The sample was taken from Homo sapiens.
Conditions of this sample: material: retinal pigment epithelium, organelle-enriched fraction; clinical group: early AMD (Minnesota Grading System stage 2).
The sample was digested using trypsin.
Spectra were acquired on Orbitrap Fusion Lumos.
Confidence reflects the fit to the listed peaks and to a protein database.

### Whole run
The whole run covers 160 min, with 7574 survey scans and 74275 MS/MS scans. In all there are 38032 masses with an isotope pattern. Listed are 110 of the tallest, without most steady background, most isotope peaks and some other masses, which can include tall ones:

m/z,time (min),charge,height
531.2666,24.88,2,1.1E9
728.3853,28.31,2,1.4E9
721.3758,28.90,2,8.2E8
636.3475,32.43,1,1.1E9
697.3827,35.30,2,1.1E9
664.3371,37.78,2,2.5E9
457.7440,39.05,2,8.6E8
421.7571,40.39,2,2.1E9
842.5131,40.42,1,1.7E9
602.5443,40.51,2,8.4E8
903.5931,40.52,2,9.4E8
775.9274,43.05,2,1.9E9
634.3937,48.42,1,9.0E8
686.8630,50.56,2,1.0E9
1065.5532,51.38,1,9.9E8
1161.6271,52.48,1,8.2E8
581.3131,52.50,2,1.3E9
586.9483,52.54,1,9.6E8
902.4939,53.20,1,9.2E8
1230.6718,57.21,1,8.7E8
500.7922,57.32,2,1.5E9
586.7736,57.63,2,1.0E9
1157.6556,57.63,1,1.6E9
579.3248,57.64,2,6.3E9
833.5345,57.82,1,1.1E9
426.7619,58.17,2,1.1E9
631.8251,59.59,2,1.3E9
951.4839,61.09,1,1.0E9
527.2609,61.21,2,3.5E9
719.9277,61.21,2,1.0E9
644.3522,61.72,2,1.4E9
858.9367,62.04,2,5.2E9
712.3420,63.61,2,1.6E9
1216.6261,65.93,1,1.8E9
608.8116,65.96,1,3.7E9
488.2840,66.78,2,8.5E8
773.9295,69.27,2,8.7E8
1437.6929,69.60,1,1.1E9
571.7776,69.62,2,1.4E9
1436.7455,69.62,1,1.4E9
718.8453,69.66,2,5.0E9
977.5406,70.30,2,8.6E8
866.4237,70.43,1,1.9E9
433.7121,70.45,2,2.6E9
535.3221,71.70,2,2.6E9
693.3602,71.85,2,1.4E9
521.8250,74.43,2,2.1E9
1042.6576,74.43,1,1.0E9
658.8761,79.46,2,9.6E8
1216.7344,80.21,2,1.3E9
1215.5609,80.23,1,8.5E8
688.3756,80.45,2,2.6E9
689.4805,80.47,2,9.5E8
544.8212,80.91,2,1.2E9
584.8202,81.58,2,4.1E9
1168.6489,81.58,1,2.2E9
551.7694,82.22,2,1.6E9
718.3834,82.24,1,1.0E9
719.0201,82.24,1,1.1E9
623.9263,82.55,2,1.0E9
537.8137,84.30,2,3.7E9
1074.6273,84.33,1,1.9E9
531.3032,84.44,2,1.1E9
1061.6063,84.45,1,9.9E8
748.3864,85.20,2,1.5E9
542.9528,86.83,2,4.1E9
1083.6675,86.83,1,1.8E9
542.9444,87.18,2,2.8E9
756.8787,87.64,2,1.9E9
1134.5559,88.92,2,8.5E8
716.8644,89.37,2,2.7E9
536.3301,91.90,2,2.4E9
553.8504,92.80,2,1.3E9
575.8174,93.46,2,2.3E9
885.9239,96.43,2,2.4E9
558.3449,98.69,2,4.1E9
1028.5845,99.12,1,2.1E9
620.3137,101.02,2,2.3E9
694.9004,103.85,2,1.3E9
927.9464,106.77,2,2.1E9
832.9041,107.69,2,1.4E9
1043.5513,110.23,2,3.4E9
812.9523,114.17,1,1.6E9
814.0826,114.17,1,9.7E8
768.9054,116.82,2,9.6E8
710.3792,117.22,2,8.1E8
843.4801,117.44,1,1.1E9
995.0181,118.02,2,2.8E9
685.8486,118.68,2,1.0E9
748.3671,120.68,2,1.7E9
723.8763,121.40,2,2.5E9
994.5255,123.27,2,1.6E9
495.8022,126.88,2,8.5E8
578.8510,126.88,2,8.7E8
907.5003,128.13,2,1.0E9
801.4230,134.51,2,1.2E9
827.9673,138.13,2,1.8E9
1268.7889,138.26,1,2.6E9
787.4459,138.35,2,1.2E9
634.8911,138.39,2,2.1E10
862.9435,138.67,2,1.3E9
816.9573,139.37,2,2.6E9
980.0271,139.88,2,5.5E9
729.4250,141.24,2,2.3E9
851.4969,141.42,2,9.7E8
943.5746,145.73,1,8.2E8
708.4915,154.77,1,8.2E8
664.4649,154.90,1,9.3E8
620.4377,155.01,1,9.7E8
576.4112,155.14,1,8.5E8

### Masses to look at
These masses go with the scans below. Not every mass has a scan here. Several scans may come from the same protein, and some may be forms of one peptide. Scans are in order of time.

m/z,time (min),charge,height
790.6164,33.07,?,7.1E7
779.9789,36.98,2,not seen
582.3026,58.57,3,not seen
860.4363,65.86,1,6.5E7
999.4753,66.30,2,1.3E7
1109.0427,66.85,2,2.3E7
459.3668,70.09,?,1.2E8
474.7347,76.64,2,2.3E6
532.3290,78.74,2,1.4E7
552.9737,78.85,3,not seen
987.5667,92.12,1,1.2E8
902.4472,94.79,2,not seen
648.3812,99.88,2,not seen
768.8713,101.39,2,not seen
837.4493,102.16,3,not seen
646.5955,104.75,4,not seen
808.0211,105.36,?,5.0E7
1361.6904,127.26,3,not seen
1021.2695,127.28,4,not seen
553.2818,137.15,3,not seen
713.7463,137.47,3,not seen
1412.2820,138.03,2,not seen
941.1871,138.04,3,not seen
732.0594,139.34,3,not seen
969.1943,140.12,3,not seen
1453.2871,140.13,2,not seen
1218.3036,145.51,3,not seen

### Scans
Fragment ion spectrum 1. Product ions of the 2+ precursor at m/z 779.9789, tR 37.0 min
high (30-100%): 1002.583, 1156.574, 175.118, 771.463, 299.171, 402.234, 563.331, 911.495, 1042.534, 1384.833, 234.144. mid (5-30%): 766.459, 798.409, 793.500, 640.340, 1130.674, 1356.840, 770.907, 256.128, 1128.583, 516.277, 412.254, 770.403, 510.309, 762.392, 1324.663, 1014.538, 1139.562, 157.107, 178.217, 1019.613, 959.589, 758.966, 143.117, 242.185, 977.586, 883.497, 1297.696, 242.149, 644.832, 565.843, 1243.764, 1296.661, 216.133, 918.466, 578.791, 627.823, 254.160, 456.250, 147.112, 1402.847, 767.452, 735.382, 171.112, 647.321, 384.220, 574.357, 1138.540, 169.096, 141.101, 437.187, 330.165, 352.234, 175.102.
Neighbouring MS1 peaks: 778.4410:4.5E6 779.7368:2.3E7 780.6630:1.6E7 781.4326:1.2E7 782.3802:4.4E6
Identified fragments:
175.118  y1 +R
766.459  y7
1019.613  y9 +PR
510.309  y9++
574.357  y10++ +K
171.112  b2 +AV
299.171  b3 +Q
412.254  b4 +L
793.500  b7 +KPR
1384.833  b13
157.107  y1-H2O
1002.583  y9-NH3
1130.674  y10-NH3
565.843  y10-NH3++
1243.764  y11-NH3
143.117  a2
1356.840  a13
771.463  prec-NH3++
242.149  internal QL
242.185  internal LK
254.160  internal PR
Top hit: AVQLKPRPPQGLVR
Assignment confidence: 90%
Protein: Mannosyl-oligosaccharide glucosidase (MOGS, Q13724)

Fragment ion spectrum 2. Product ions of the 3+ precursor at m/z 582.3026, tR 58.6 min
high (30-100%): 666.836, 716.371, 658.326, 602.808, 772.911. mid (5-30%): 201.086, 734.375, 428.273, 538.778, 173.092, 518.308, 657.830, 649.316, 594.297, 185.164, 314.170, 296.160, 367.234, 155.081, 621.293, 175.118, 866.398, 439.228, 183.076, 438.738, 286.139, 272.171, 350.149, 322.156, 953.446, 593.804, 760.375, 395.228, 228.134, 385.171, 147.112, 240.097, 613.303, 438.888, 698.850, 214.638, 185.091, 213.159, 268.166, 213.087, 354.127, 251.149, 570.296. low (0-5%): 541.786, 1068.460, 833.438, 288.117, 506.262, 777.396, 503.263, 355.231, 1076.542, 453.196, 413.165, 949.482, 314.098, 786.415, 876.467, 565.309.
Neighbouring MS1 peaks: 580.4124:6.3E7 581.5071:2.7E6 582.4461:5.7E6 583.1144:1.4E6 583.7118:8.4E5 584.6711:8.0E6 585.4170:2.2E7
Identified fragments:
175.118  y1 +R
272.171  y2 +P
428.273  y3 +R
214.638  y3++
777.396  y6 +FSD
876.467  y7 +V
438.738  y7++
503.263  y8++ +E
1076.542  y9 +A
538.778  y9++
602.808  y10++ +Q
666.836  y11++ +Q
716.371  y12++ +V
772.911  y13++ +L
201.086  b2 +EA
314.170  b3 +L
613.303  y5-NH3
760.375  y6-NH3
593.804  y10-H2O++
594.297  y10-NH3++
657.830  y11-H2O++
658.326  y11-NH3++
183.076  b2-H2O
296.160  b3-H2O
395.228  b4-H2O
173.092  a2
185.164  internal LV-CO
213.159  internal LV
228.134  internal VQ
Top hit: EALVQQAEVFSDRPR
Assignment confidence: 99%
Protein: Cytochrome P450 2U1 (CYP2U1, Q7Z449)

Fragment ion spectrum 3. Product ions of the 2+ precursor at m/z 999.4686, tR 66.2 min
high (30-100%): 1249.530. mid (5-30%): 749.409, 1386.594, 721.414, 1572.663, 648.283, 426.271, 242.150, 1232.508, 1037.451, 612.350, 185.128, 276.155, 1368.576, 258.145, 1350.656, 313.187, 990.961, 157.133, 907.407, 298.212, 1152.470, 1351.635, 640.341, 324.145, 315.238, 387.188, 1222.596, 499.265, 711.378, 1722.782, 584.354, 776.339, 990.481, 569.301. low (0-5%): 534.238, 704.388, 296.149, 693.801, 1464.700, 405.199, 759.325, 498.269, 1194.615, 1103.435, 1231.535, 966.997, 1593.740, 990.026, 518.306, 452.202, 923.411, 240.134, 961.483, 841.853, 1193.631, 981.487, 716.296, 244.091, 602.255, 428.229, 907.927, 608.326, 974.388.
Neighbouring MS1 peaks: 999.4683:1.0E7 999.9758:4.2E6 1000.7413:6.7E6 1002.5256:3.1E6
Identified fragments:
276.155  y2 +EK
405.199  y3 +E
534.238  y4 +E
648.283  y5 +N
776.339  y6 +Q
923.411  y7 +F
1037.451  y8 +N
1152.470  y9 +D
1249.530  y10 +P
1386.594  y11 +H
693.801  y11++
1572.663  y12 +W
907.407  y14++ +LQ
185.128  b2 +LA
298.212  b3 +L
426.271  b4 +Q
612.350  b5 +W
749.409  b6 +H
961.483  b8 +PD
1222.596  b10 +NF
1350.656  b11 +Q
1464.700  b12 +N
1593.740  b13 +E
1722.782  b14 +E
258.145  y2-H2O
387.188  y3-H2O
1232.508  y10-NH3
1368.576  y11-H2O
841.853  y13-H2O++
157.133  a2
584.354  a5
721.414  a6
990.961  prec-NH3++
242.150  internal LQ
244.091  internal NE
296.149  internal WH-CO
313.187  internal ALQ
324.145  internal WH
428.229  internal LQW
452.202  internal QWH
499.265  internal ALQW
602.255  internal PDNFQ
716.296  internal PDNFQN
Top hit: LALQWHPDNFQNEEEK
Assignment confidence: 99%
Protein: DnaJ homolog subfamily C member 3 (DNAJC3, Q13217)

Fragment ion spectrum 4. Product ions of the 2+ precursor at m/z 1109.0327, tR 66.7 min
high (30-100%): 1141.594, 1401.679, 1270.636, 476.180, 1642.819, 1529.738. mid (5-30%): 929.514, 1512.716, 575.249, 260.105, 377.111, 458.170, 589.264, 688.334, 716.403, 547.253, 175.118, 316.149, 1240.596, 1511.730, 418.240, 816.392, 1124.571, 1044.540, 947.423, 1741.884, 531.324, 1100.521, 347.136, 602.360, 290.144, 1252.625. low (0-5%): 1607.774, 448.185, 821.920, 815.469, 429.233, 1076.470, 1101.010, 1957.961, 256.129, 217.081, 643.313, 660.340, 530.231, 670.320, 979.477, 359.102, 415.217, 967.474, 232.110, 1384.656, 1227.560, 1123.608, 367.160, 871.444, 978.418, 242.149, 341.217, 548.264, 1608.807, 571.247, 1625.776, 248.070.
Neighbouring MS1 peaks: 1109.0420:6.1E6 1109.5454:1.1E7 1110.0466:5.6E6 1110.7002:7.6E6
Identified fragments:
175.118  y1 +R
290.144  y2 +D
418.240  y3 +K
531.324  y4 +L
602.360  y5 +A
716.403  y6 +N
815.469  y7 +V
929.514  y8 +N
1044.540  y9 +D
1141.594  y10 +P
1270.636  y11 +E
1401.679  y12 +M
1529.738  y13 +Q
1642.819  y14 +L
821.920  y14++
1741.884  y15 +V
871.444  y15++
1957.961  y17 +SE
979.477  y17++
260.105  b2 +VC[Carbamidomethyl]
347.136  b3 +S
476.180  b4 +E
575.249  b5 +V
688.334  b6 +L
816.392  b7 +Q
947.423  b8 +M
1076.470  b9 +E
1124.571  y10-NH3
1252.625  y11-H2O
1384.656  y12-NH3
1511.730  y13-H2O
1512.716  y13-NH3
1625.776  y14-NH3
458.170  b4-H2O
670.320  b6-H2O
232.110  a2
448.185  a4
547.253  a5
660.340  a6
1100.521  prec-NH3++
217.081  internal SE
242.149  internal LQ
248.070  internal C[Carbamidomethyl]S
316.149  internal SEV
341.217  internal VLQ
359.102  internal C[Carbamidomethyl]SE-H2O
377.111  internal C[Carbamidomethyl]SE
429.233  internal SEVL
Top hit: VC[Carbamidomethyl]SEVLQMEPDNVNALKDR
Assignment confidence: 99%
Protein: DnaJ homolog subfamily C member 3 (DNAJC3, Q13217)

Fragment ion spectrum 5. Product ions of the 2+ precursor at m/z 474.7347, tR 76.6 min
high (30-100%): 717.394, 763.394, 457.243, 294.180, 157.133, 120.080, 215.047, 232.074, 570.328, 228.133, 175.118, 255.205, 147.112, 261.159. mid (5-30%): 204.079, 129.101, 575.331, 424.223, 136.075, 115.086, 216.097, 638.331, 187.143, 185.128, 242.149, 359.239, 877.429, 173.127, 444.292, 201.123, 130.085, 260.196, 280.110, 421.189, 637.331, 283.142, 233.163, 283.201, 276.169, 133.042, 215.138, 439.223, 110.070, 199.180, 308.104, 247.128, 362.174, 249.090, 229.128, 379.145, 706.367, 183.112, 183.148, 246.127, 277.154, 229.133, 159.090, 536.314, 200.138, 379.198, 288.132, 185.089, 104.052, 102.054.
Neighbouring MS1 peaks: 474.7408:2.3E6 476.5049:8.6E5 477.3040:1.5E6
Identified fragments:
147.112  y1 +K
294.180  y2 +F
457.243  y3 +Y
570.328  y4 +L
717.394  y5 +F
877.429  y6 +C[Carbamidomethyl]
232.074  b2 +AC[Carbamidomethyl]
379.145  b3 +F
129.101  y1-H2O
130.085  y1-NH3
276.169  y2-H2O
277.154  y2-NH3
204.079  a2
421.189  internal C[Carbamidomethyl]FL
424.223  internal FLY
120.080  imm F
133.042  imm C(cam)
136.075  imm Y
Top hit: AC[Carbamidomethyl]FLYFK
Assignment confidence: 99%
Protein: Squalene monooxygenase (SQLE, Q14534)
Further peaks fit a co-eluting peptide: ALGMMGLVR [z=2] - y1 175.118, b2 185.128, b3 242.149, y4 444.292, y5 575.331, y6 706.367, y7 763.394

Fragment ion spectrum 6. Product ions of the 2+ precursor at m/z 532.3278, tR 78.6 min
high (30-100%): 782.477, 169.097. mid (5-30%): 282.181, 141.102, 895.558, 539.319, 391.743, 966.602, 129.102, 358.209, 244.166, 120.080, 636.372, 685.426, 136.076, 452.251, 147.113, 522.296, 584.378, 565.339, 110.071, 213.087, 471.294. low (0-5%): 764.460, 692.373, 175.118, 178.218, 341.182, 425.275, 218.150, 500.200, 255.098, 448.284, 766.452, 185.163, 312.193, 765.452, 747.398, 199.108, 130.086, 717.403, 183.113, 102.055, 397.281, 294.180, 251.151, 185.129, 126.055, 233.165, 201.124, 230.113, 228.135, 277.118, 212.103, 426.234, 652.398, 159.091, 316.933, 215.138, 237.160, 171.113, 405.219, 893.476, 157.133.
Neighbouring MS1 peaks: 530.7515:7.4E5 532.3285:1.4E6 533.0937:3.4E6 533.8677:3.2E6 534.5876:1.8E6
Identified fragments:
147.113  y1 +K
244.166  y2 +P
358.209  y3 +N
471.294  y4 +L
584.378  y5 +L
685.426  y6 +T
782.477  y7 +P
391.743  y7++
895.558  y8 +L
448.284  y8++
966.602  y9 +A
169.097  b2 +PA
282.181  b3 +L
129.102  y1-H2O
130.086  y1-NH3
341.182  y3-NH3
764.460  y7-H2O
765.452  y7-NH3
141.102  a2
157.133  internal AL-CO
171.113  internal PT-CO
185.129  internal AL
199.108  internal PT
212.103  internal NP
215.138  internal TL
228.135  internal LN
294.180  internal LPT-H2O
312.193  internal LPT
425.275  internal LPTL
539.319  internal PTLLN
636.372  internal PTLLNP
Top hit: PALPTLLNPK
Assignment confidence: 99%
Protein: Mannosyl-oligosaccharide glucosidase (MOGS, Q13724)

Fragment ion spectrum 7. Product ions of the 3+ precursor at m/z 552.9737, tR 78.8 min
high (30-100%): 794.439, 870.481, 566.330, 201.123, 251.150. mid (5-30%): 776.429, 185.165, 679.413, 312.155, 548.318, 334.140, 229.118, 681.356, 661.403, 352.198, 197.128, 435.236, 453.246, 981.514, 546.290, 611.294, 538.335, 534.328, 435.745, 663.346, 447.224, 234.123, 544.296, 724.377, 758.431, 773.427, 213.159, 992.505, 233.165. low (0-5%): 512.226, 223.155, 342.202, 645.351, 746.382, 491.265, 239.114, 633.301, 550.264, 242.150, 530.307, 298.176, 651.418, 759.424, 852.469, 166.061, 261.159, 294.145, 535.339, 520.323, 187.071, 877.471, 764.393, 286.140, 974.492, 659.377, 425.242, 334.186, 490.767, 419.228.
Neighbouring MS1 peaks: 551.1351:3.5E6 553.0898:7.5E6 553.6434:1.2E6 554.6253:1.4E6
Identified fragments:
773.427  y7
870.481  y8 +P
435.745  y8++
213.159  b2 +IV
546.290  b5 +GEF
659.377  b6 +L
491.265  y9-NH3++
185.165  a2
Top hit: IVGEFLQPGGYHVLK
Assignment confidence: 90%
Protein: Squalene monooxygenase (SQLE, Q14534)

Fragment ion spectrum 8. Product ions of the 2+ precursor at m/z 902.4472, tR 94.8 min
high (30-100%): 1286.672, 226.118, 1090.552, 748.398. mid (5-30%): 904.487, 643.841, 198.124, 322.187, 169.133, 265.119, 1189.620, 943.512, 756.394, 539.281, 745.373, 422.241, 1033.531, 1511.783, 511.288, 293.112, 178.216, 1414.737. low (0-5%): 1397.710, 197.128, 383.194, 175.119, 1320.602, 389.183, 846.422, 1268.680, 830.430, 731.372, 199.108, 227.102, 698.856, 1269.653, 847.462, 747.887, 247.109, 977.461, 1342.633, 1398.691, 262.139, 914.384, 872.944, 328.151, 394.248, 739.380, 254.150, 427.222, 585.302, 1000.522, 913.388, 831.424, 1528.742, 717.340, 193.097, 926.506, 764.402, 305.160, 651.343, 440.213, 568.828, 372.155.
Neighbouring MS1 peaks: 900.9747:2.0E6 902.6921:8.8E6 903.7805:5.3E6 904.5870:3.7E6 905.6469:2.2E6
Identified fragments:
175.119  y1 +R
322.187  y2 +F
651.343  y5 +SLE
748.398  y6 +P
847.462  y7 +V
904.487  y8 +G
1033.531  y9 +E
1090.552  y10 +G
1189.620  y11 +V
1286.672  y12 +P
643.841  y12++
1414.737  y13 +Q
1511.783  y14 +P
756.394  y14++
293.112  b2 +EY
305.160  y2-NH3
731.372  y6-NH3
1269.653  y12-NH3
1397.710  y13-NH3
747.887  y14-NH3++
372.155  b3-H2O
265.119  a2
169.133  internal PV-CO
197.128  internal PV
198.124  internal PQ-CO
226.118  internal PQ
254.150  internal PVG
383.194  internal PVGE
389.183  internal YPQ
422.241  internal PQPV
440.213  internal PVGEG
539.281  internal PVGEGV
Top hit: EYPQPVGEGVPSLEFR
Assignment confidence: 99%
Protein: SH3 and multiple ankyrin repeat domains protein 2 (SHANK2, Q9UPX8)

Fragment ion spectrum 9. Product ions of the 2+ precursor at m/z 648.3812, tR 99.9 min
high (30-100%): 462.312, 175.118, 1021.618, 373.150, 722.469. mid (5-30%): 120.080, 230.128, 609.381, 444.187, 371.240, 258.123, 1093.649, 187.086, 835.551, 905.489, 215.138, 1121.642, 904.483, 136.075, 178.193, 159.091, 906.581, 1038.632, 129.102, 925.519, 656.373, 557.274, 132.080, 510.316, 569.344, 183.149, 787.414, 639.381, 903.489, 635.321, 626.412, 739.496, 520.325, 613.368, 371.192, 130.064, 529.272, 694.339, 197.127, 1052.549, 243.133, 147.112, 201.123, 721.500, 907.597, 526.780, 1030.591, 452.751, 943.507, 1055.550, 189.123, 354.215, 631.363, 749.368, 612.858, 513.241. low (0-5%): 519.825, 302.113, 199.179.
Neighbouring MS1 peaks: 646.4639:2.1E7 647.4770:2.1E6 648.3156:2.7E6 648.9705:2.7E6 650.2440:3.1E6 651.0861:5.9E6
Identified fragments:
175.118  y1 +R
371.240  y3 +PV
626.412  y5 +VR
739.496  y6 +I
462.312  y8++ +AL
1038.632  y9 +D
519.825  y9++
612.858  y10++ +W
258.123  b2 +AW
373.150  b3 +D
444.187  b4 +A
557.274  b5 +L
925.519  b8 +IVR
1121.642  b10 +PV
354.215  y3-NH3
510.316  y4-NH3
609.381  y5-NH3
722.469  y6-NH3
835.551  y7-NH3
906.581  y8-NH3
1021.618  y9-NH3
230.128  a2
1093.649  a10
639.381  prec-H2O++
197.127  internal PV
302.113  internal WD
159.091  imm W
Top hit: AWDALIVRPVR
Assignment confidence: 99%
Protein: ADP-dependent glucokinase (ADPGK, Q9BRR6)

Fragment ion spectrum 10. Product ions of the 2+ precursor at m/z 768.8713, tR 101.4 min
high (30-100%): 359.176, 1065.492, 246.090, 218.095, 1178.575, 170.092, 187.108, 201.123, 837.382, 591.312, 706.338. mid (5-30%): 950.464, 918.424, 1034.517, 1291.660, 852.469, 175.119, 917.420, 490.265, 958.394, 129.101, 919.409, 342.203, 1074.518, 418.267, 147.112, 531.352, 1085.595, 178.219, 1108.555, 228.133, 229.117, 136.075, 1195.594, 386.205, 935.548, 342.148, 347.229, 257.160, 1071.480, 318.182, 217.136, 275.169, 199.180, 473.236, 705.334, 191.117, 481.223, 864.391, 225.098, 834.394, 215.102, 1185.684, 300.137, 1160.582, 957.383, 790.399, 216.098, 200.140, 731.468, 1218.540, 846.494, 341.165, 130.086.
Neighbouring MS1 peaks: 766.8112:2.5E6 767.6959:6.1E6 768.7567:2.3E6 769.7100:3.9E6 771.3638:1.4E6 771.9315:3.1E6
Identified fragments:
147.112  y1 +K
275.169  y2 +Q
490.265  y4 +SQ
591.312  y5 +T
706.338  y6 +D
837.382  y7 +M
950.464  y8 +I
1065.492  y9 +D
1178.575  y10 +I
1291.660  y11 +L
246.090  b2 +NM
359.176  b3 +L
129.101  y1-H2O
130.086  y1-NH3
257.160  y2-H2O
386.205  y3-NH3
473.236  y4-NH3
341.165  b3-H2O
342.148  b3-NH3
218.095  a2
216.098  internal SQ
342.203  internal LID
Top hit: NMLIDIMDTSQQK
Assignment confidence: 99%
Protein: SH3 and multiple ankyrin repeat domains protein 2 (SHANK2, Q9UPX8)
Further peaks fit a co-eluting peptide: DLNSDM[Oxidation]DSILASLK [z=2] - b2 229.117, y3 347.229, y4 418.267, y5 531.352, y7 731.468, y8 846.494, y10 1108.555, y11 1195.594

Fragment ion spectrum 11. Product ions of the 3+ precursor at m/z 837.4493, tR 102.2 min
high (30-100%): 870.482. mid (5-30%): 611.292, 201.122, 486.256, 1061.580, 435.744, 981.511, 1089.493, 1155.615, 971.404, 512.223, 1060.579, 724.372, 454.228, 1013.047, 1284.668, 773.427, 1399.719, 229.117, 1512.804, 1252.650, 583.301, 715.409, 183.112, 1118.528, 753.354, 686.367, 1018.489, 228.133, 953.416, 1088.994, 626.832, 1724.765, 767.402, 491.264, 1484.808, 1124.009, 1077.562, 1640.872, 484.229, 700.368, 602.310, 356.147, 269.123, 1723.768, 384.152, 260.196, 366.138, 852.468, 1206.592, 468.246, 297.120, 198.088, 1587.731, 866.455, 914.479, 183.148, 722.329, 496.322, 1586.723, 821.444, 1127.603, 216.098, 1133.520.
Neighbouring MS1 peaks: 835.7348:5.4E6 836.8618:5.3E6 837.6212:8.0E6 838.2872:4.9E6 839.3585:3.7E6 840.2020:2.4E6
Against scan 7, the neutral mass is about 853.43 Da heavier. Shared peaks include that scan's y7, y8 and y8++. Shifted by that mass: that scan's b5 to 1399.719 (b12 here), b6 to 1512.804 (b13 here).
Identified fragments:
260.196  y2 +LK
496.322  y4 +HV
773.427  y7 +GGY
870.482  y8 +P
435.744  y8++
1013.047  y18++
1077.562  y19++ +E
229.117  b2 +DL
486.256  b4 +KE
583.301  b5 +P
1252.650  b11
626.832  b11++
1399.719  b12 +F
700.368  b12++
1512.804  b13 +L
1640.872  b14 +Q
981.511  y9-NH3
491.264  y9-NH3++
468.246  b4-H2O
201.122  a2
1484.808  a13
512.223  internal PGGYH
611.292  internal PGGYHV
Top hit: DLKEPDRIVGEFLQPGGYHVLK
Assignment confidence: 99%
Protein: Squalene monooxygenase (SQLE, Q14534)

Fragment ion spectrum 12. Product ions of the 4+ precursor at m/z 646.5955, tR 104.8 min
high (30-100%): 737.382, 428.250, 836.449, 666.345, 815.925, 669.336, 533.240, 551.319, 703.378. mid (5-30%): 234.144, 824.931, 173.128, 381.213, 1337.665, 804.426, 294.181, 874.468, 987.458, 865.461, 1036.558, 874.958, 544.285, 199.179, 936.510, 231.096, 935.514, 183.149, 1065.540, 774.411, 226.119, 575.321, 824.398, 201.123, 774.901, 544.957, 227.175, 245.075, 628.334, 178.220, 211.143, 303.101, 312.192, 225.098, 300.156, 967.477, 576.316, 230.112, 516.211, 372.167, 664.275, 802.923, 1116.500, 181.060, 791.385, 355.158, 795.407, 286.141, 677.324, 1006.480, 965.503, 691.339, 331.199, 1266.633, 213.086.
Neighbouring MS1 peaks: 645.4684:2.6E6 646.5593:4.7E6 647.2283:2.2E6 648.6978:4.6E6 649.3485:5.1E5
Identified fragments:
234.144  y2 +SK
381.213  y3 +F
551.319  y5 +GL
666.345  y6 +D
737.382  y7 +A
836.449  y8 +V
935.514  y9 +V
1036.558  y10 +T
575.321  y11++ +L
1266.633  b11
1337.665  b12 +A
669.336  b12++
774.411  b14++ +PL
824.931  b15++ +T
874.468  b16++ +V
226.119  b2-H2O
355.158  b3-H2O
815.925  b15-H2O++
865.461  b16-H2O++
173.128  internal TV-CO
183.149  internal PL-CO
201.123  internal TV
211.143  internal PL
213.086  internal ET-H2O
231.096  internal ET
286.141  internal GDI
294.181  internal PLT-H2O
312.192  internal PLT
936.510  y9 iso1
Top hit: DKETGDIKELHAPLTVVADGLFSK
Assignment confidence: 90%
Protein: Squalene monooxygenase (SQLE, Q14534)

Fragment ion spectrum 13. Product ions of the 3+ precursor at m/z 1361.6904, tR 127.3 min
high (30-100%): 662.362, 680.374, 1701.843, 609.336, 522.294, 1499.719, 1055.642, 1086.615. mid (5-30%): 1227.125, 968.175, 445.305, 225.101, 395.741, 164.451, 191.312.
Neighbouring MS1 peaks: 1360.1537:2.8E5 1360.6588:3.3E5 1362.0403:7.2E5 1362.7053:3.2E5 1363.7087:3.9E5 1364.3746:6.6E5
Identified fragments:
1701.843  y31++
522.294  b5
609.336  b6 +S
680.374  b7 +A
1086.615  b11
662.362  b7-H2O
Top hit: AVTLHSAPPVLPADSSSPAVAPDLFWGTYRPHVYFGMK via the M+1 peak
Assignment confidence: 60%
Protein: Mannosyl-oligosaccharide glucosidase (MOGS, Q13724), if the peptide is right

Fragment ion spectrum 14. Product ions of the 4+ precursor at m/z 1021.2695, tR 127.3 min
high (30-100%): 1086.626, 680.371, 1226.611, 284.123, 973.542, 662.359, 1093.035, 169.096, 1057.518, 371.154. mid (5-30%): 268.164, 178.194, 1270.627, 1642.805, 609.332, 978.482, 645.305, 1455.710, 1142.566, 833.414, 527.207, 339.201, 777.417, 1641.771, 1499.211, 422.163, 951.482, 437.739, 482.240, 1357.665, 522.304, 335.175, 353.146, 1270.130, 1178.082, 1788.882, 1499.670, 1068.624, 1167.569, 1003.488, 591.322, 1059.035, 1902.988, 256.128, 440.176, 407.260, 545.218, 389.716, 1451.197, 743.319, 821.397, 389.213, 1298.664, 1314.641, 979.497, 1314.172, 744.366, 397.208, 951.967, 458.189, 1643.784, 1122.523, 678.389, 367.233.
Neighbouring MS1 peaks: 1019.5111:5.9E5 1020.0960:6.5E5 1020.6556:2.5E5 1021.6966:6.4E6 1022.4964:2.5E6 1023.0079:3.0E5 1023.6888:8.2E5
Identified fragments:
335.175  y3 +GMK
482.240  y4 +F
645.305  y5 +Y
744.366  y6 +V
978.482  y8 +PH
1455.710  y12
1641.771  y13 +W
821.397  y13++
1788.882  y14 +F
951.482  y15++ +L
1057.518  y17++ +PD
1093.035  y18++ +A
1142.566  y19++ +V
1178.082  y20++ +A
1226.611  y21++ +P
1270.130  y22++ +S
522.304  b5
609.332  b6 +S
680.371  b7 +A
777.417  b8 +P
389.213  b8++
437.739  b9++ +P
973.542  b10 +V
1086.626  b11 +L
1314.172  b26++
367.233  b4-H2O
591.322  b6-H2O
662.359  b7-H2O
1068.624  b11-H2O
169.096  internal AP
256.128  internal SAP
268.164  internal PAV
284.123  internal PAD
339.201  internal PAVA
371.154  internal PADS
397.208  internal LPAD
407.260  internal PPVL
458.189  internal PADSS
545.218  internal PADSSS
1270.627  y22++ iso1
Top hit: AVTLHSAPPVLPADSSSPAVAPDLFWGTYRPHVYFGMK
Assignment confidence: 99%
Protein: Mannosyl-oligosaccharide glucosidase (MOGS, Q13724)

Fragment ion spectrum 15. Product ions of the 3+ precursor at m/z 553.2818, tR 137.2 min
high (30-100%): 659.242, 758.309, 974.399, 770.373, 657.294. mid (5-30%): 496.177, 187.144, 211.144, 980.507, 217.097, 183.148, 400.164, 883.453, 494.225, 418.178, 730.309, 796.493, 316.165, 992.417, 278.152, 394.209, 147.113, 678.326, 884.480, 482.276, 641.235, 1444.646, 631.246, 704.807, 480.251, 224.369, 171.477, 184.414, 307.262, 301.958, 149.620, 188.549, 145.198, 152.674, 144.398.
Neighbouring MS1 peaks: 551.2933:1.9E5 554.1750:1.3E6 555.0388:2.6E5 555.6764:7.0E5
Identified fragments:
147.113  y1 +K
278.152  y2 +M
494.225  y4 +SE
657.294  y5 +Y
770.373  y6 +I
883.453  y7 +L
980.507  y8 +P
418.178  b4
678.326  b6 +IF
400.164  b4-H2O
Top hit: AC[Carbamidomethyl]SVIFPLIYSEMK
Assignment confidence: 99%
Protein: Squalene monooxygenase (SQLE, Q14534)

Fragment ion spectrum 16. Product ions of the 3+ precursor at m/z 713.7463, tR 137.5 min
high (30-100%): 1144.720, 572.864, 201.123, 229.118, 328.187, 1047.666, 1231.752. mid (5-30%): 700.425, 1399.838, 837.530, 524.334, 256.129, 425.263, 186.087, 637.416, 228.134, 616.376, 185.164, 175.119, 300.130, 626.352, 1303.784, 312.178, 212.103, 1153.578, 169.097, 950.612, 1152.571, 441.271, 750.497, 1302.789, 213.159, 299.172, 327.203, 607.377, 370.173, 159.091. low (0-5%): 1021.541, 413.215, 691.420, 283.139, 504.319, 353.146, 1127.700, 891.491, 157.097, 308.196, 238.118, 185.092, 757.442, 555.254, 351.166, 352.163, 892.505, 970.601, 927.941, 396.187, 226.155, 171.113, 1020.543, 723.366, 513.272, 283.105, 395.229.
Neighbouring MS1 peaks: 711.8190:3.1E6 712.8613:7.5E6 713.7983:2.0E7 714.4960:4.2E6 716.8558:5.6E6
Identified fragments:
175.119  y1 +R
312.178  y2 +H
425.263  y3 +L
524.334  y4 +V
637.416  y5 +L
750.497  y6 +L
837.530  y7 +S
950.612  y8 +L
1047.666  y9 +P
1144.720  y10 +P
572.864  y10++
1231.752  y11 +S
616.376  y11++
1302.789  y12 +A
1399.838  y13 +P
700.425  y13++
757.442  y14++ +N
229.118  b2 +DI
328.187  b3 +V
441.271  b4 +I
626.352  b6 +NA
1127.700  y10-NH3
607.377  y11-H2O++
691.420  y13-H2O++
723.366  b7-NH3
201.123  a2
157.097  internal SP-CO
169.097  internal PA
185.092  internal SP
185.164  internal IV-CO
186.087  internal NA
212.103  internal NP
213.159  internal IV
228.134  internal IN
238.118  internal PAS-H2O
256.129  internal PAS
283.139  internal ANP
299.172  internal INA
300.130  internal NAN
308.196  internal PPL
327.203  internal VIN
370.173  internal NPAS
395.229  internal SPPL
413.215  internal INAN
1303.784  y12 iso1
Top hit: DIVINANPASPPLSLLVLHR
Assignment confidence: 99%
Protein: Aminoacyl tRNA synthase complex-interacting multifunctional protein 2 (AIMP2, Q13155)

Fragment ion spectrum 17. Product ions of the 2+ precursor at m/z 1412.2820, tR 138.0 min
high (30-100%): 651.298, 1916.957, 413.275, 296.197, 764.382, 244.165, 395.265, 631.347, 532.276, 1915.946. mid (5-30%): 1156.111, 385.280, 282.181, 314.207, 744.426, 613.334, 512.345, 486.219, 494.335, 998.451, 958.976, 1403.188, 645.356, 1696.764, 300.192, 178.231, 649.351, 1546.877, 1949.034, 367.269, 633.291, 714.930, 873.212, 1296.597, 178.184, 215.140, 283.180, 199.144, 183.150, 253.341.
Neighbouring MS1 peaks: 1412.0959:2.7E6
Identified fragments:
244.165  y2 +PK
1915.946  y17
215.140  b2 +LT
314.207  b3 +V
413.275  b4 +V
512.345  b5 +V
296.197  b3-H2O
395.265  b4-H2O
494.335  b5-H2O
385.280  a4
282.181  internal PLA
300.192  internal TVV
1916.957  y17 iso1
Top hit: LTVVVPLAIPHMTSENTVLQGYTIPK via the M+2 peak
Assignment confidence: 50%
Other contenders: LTVVVPLAIPHMTSEN[Deamidated]TVLQGYTIPK via the M+1 peak 5%
The extra dalton could be deamidation or an isotope peak.
Protein: Cytochrome P450 2U1 (CYP2U1, Q7Z449), if the peptide is right

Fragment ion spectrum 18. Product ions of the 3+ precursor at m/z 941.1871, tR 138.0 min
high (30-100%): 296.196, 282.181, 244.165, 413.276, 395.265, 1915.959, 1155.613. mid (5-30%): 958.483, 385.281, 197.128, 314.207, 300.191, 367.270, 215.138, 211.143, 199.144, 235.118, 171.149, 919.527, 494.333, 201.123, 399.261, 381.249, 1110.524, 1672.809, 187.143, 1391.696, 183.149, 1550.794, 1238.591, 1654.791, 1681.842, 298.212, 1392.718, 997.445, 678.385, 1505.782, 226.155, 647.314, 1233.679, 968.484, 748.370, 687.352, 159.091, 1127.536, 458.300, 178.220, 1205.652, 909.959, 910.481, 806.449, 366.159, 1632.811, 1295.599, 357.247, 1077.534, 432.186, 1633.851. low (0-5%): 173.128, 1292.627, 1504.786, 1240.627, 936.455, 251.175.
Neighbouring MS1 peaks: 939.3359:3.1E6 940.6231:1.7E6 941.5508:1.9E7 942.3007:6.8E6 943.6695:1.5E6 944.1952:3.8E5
Identified fragments:
244.165  y2 +PK
357.247  y3 +I
458.300  y4 +T
678.385  y6 +GY
806.449  y7 +Q
919.527  y8 +L
1233.679  y11 +NTV
1550.794  y14 +TSE
1681.842  y15 +M
909.959  y16++ +H
1915.959  y17 +P
958.483  y17++
1155.613  y21++
215.138  b2 +LT
314.207  b3 +V
413.276  b4 +V
226.155  y2-H2O
197.128  b2-H2O
296.196  b3-H2O
395.265  b4-H2O
494.333  b5-H2O
187.143  a2
385.281  a4
171.149  internal VV-CO
173.128  internal TV-CO
183.149  internal PL-CO
199.144  internal VV
201.123  internal TV
211.143  internal PL
235.118  internal PH
282.181  internal PLA
298.212  internal VVV
300.191  internal TVV
366.159  internal PHM
381.249  internal VPLA
399.261  internal TVVV
Top hit: LTVVVPLAIPHMTSENTVLQGYTIPK
Assignment confidence: 99%
Protein: Cytochrome P450 2U1 (CYP2U1, Q7Z449)

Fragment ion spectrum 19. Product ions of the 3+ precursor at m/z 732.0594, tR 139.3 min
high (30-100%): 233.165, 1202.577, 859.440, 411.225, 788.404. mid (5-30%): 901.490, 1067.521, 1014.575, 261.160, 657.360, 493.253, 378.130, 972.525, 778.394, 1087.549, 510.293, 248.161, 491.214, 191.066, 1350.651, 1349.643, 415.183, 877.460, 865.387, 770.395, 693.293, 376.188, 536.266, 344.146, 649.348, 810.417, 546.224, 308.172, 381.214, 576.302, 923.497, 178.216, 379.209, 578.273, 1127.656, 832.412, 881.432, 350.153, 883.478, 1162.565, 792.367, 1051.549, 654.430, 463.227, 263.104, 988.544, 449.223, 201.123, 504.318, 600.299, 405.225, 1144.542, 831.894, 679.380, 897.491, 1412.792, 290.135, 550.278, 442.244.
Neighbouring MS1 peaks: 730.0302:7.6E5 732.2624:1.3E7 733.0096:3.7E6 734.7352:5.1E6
Identified fragments:
191.066  y2 +GD
290.135  y3 +V
1067.521  y10
308.172  b3 +AVH
379.209  b4 +A
493.253  b5 +N
788.404  b8 +PPT
901.490  b9 +L
1014.575  b10 +L
1127.656  b11 +L
770.395  b8-H2O
883.478  b9-H2O
442.244  b9-H2O++
405.225  internal PVAH
536.266  internal PVAHM
649.348  internal PVAHML
Top hit: AVHANPPTLLLPVAHMLEVGD
Assignment confidence: 90%
Protein: Mannosyl-oligosaccharide glucosidase (MOGS, Q13724)

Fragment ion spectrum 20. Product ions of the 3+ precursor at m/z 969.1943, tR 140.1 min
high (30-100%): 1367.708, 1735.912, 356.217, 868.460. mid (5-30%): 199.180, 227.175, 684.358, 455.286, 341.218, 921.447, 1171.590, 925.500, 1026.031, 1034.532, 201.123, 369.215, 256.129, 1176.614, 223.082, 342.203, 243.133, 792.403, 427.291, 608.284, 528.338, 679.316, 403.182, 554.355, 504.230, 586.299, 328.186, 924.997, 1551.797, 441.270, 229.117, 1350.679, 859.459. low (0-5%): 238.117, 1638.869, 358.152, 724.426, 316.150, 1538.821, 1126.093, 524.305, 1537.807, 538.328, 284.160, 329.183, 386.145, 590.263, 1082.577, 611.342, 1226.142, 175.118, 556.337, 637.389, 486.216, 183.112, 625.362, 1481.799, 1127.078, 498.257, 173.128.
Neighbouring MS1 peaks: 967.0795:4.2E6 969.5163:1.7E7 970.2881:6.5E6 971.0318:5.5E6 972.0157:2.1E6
Identified fragments:
175.118  y1 +R
608.284  y5
679.316  y6 +A
792.403  y7 +L
921.447  y8 +E
1034.532  y9 +L
1171.590  y10 +H
586.299  y10++
1367.708  y12 +PV
684.358  y12++
1537.807  y14 +GI
1638.869  y15 +T
1735.912  y16 +P
868.460  y16++
924.997  y17++ +I
1026.031  y19++ +SD
1082.577  y20++ +I
1126.093  y21++ +S
1176.614  y22++ +T
1226.142  y23++ +V
227.175  b2 +LL
356.217  b3 +E
455.286  b4 +V
554.355  b5 +V
504.230  y4-NH3
590.263  y5-H2O
1350.679  y12-NH3
859.459  y16-H2O++
637.389  b6-H2O
724.426  b7-H2O
199.180  a2
427.291  a4
173.128  internal VT-CO
183.112  internal VT-H2O
201.123  internal VT
229.117  internal EV
238.117  internal PTG-H2O
243.133  internal LE
256.129  internal PTG
316.150  internal ISD
328.186  internal EVV
342.203  internal LEV
369.215  internal IPTG
403.182  internal SISD
441.270  internal LEVV
1538.821  y14 iso1
Top hit: LLEVVTSISDIPTGIPVHLELASMTNR
Assignment confidence: 99%
Protein: ADP-dependent glucokinase (ADPGK, Q9BRR6)

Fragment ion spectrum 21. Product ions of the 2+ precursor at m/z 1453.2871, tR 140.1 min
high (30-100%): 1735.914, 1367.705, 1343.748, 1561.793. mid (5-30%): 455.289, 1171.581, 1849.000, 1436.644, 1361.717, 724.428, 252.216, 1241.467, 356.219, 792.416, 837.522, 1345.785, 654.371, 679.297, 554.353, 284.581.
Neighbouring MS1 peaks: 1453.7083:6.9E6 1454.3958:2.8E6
Same neutral mass as scan 20, in a different charge state and at about the same time. Recurring here: that scan's b3, b4, b5, y7, y10, y12 and y16.
Identified fragments:
792.416  y7
1171.581  y10 +HLE
1367.705  y12 +PV
1735.914  y16
1849.000  y17 +I
356.219  b3 +LLE
455.289  b4 +V
554.353  b5 +V
724.428  b7-H2O
837.522  b8-H2O
Top hit: LLEVVTSISDIPTGIPVHLELASMTNR
Assignment confidence: 90%
Protein: ADP-dependent glucokinase (ADPGK, Q9BRR6)

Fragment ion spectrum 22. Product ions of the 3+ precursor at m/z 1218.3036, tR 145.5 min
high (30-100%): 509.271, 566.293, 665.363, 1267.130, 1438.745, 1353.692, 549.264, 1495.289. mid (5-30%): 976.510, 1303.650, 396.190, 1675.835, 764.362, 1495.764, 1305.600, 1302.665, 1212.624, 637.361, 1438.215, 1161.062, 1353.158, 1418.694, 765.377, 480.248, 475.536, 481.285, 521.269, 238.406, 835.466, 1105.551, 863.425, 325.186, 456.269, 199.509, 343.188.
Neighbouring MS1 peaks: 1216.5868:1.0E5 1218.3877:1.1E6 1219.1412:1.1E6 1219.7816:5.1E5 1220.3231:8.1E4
Identified fragments:
764.362  y6
863.425  y7 +V
976.510  y8 +L
1212.624  y10 +HV
1267.130  y23++
1302.665  y24++ +A
1353.158  y25++ +T
1438.215  y27++ +GI
396.190  b4
509.271  b5 +L
566.293  b6 +G
665.363  b7 +V
835.466  b9 +LG
480.248  y8-NH3++
549.264  b6-NH3
637.361  a7
325.186  internal PVQ
Top hit: [Gln->pyro-Glu]-QLGNLGVLGITAPVQYGGSGLGYLEHVLVMEEISR
Assignment confidence: 90%
Protein: Isovaleryl-CoA dehydrogenase, mitochondrial (IVD, P26440)

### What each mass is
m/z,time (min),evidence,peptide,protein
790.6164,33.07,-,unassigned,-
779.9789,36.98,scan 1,AVQLKPRPPQGLVR,MOGS
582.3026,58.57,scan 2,EALVQQAEVFSDRPR,CYP2U1
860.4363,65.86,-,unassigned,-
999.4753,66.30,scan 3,LALQWHPDNFQNEEEK,DNAJC3
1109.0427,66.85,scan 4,VC[Carbamidomethyl]SEVLQMEPDNVNALKDR,DNAJC3
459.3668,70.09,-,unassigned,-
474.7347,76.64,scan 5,AC[Carbamidomethyl]FLYFK,SQLE
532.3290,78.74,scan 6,PALPTLLNPK,MOGS
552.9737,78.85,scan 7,IVGEFLQPGGYHVLK,SQLE
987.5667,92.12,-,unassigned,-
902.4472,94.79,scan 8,EYPQPVGEGVPSLEFR,SHANK2
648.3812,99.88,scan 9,AWDALIVRPVR,ADPGK
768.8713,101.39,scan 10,NMLIDIMDTSQQK,SHANK2
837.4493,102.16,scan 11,DLKEPDRIVGEFLQPGGYHVLK,SQLE
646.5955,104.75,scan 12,DKETGDIKELHAPLTVVADGLFSK,SQLE
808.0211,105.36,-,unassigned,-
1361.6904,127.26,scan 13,AVTLHSAPPVLPADSSSPAVAPDLFWGTYRPHVYFGMK via the M+1 peak (uncertain),"MOGS, if the peptide is right"
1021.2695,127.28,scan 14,AVTLHSAPPVLPADSSSPAVAPDLFWGTYRPHVYFGMK,MOGS
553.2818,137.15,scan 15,AC[Carbamidomethyl]SVIFPLIYSEMK,SQLE
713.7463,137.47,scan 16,DIVINANPASPPLSLLVLHR,AIMP2
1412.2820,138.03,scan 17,LTVVVPLAIPHMTSENTVLQGYTIPK via the M+2 peak (uncertain),"CYP2U1, if the peptide is right"
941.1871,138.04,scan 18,LTVVVPLAIPHMTSENTVLQGYTIPK,CYP2U1
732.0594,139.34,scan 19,AVHANPPTLLLPVAHMLEVGD,MOGS
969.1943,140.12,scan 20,LLEVVTSISDIPTGIPVHLELASMTNR,ADPGK
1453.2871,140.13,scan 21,LLEVVTSISDIPTGIPVHLELASMTNR,ADPGK
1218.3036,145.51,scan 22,[Gln->pyro-Glu]-QLGNLGVLGITAPVQYGGSGLGYLEHVLVMEEISR,IVD

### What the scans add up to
- Scans 1, 6, 14 and 19: 4 peptides of Mannosyl-oligosaccharide glucosidase (MOGS, Q13724). These scans cover residues 71-108, 507-527, 567-576 and 661-674 of its 837 residues. Scan 13 may belong here too.
- Scans 2 and 18: 2 peptides of Cytochrome P450 2U1 (CYP2U1, Q7Z449). These scans cover residues 138-152 and 413-438 of its 544 residues. Scan 17 may belong here too.
- Scans 3 and 4: 2 peptides of DnaJ homolog subfamily C member 3 (DNAJC3, Q13217). These scans cover residues 328-346 and 417-432 of its 504 residues.
- Scans 5, 7, 11, 12 and 15: 5 peptides of Squalene monooxygenase (SQLE, Q14534). These scans cover residues 155-176, 267-290, 490-496 and 557-570 of its 574 residues.
- Scans 8 and 10: 2 peptides of SH3 and multiple ankyrin repeat domains protein 2 (SHANK2, Q9UPX8). These scans cover residues 124-139 and 1297-1309 of its 1849 residues.
- Scans 9, 20 and 21: 2 peptides of ADP-dependent glucokinase (ADPGK, Q9BRR6). These scans cover residues 60-70 and 278-304 of its 497 residues.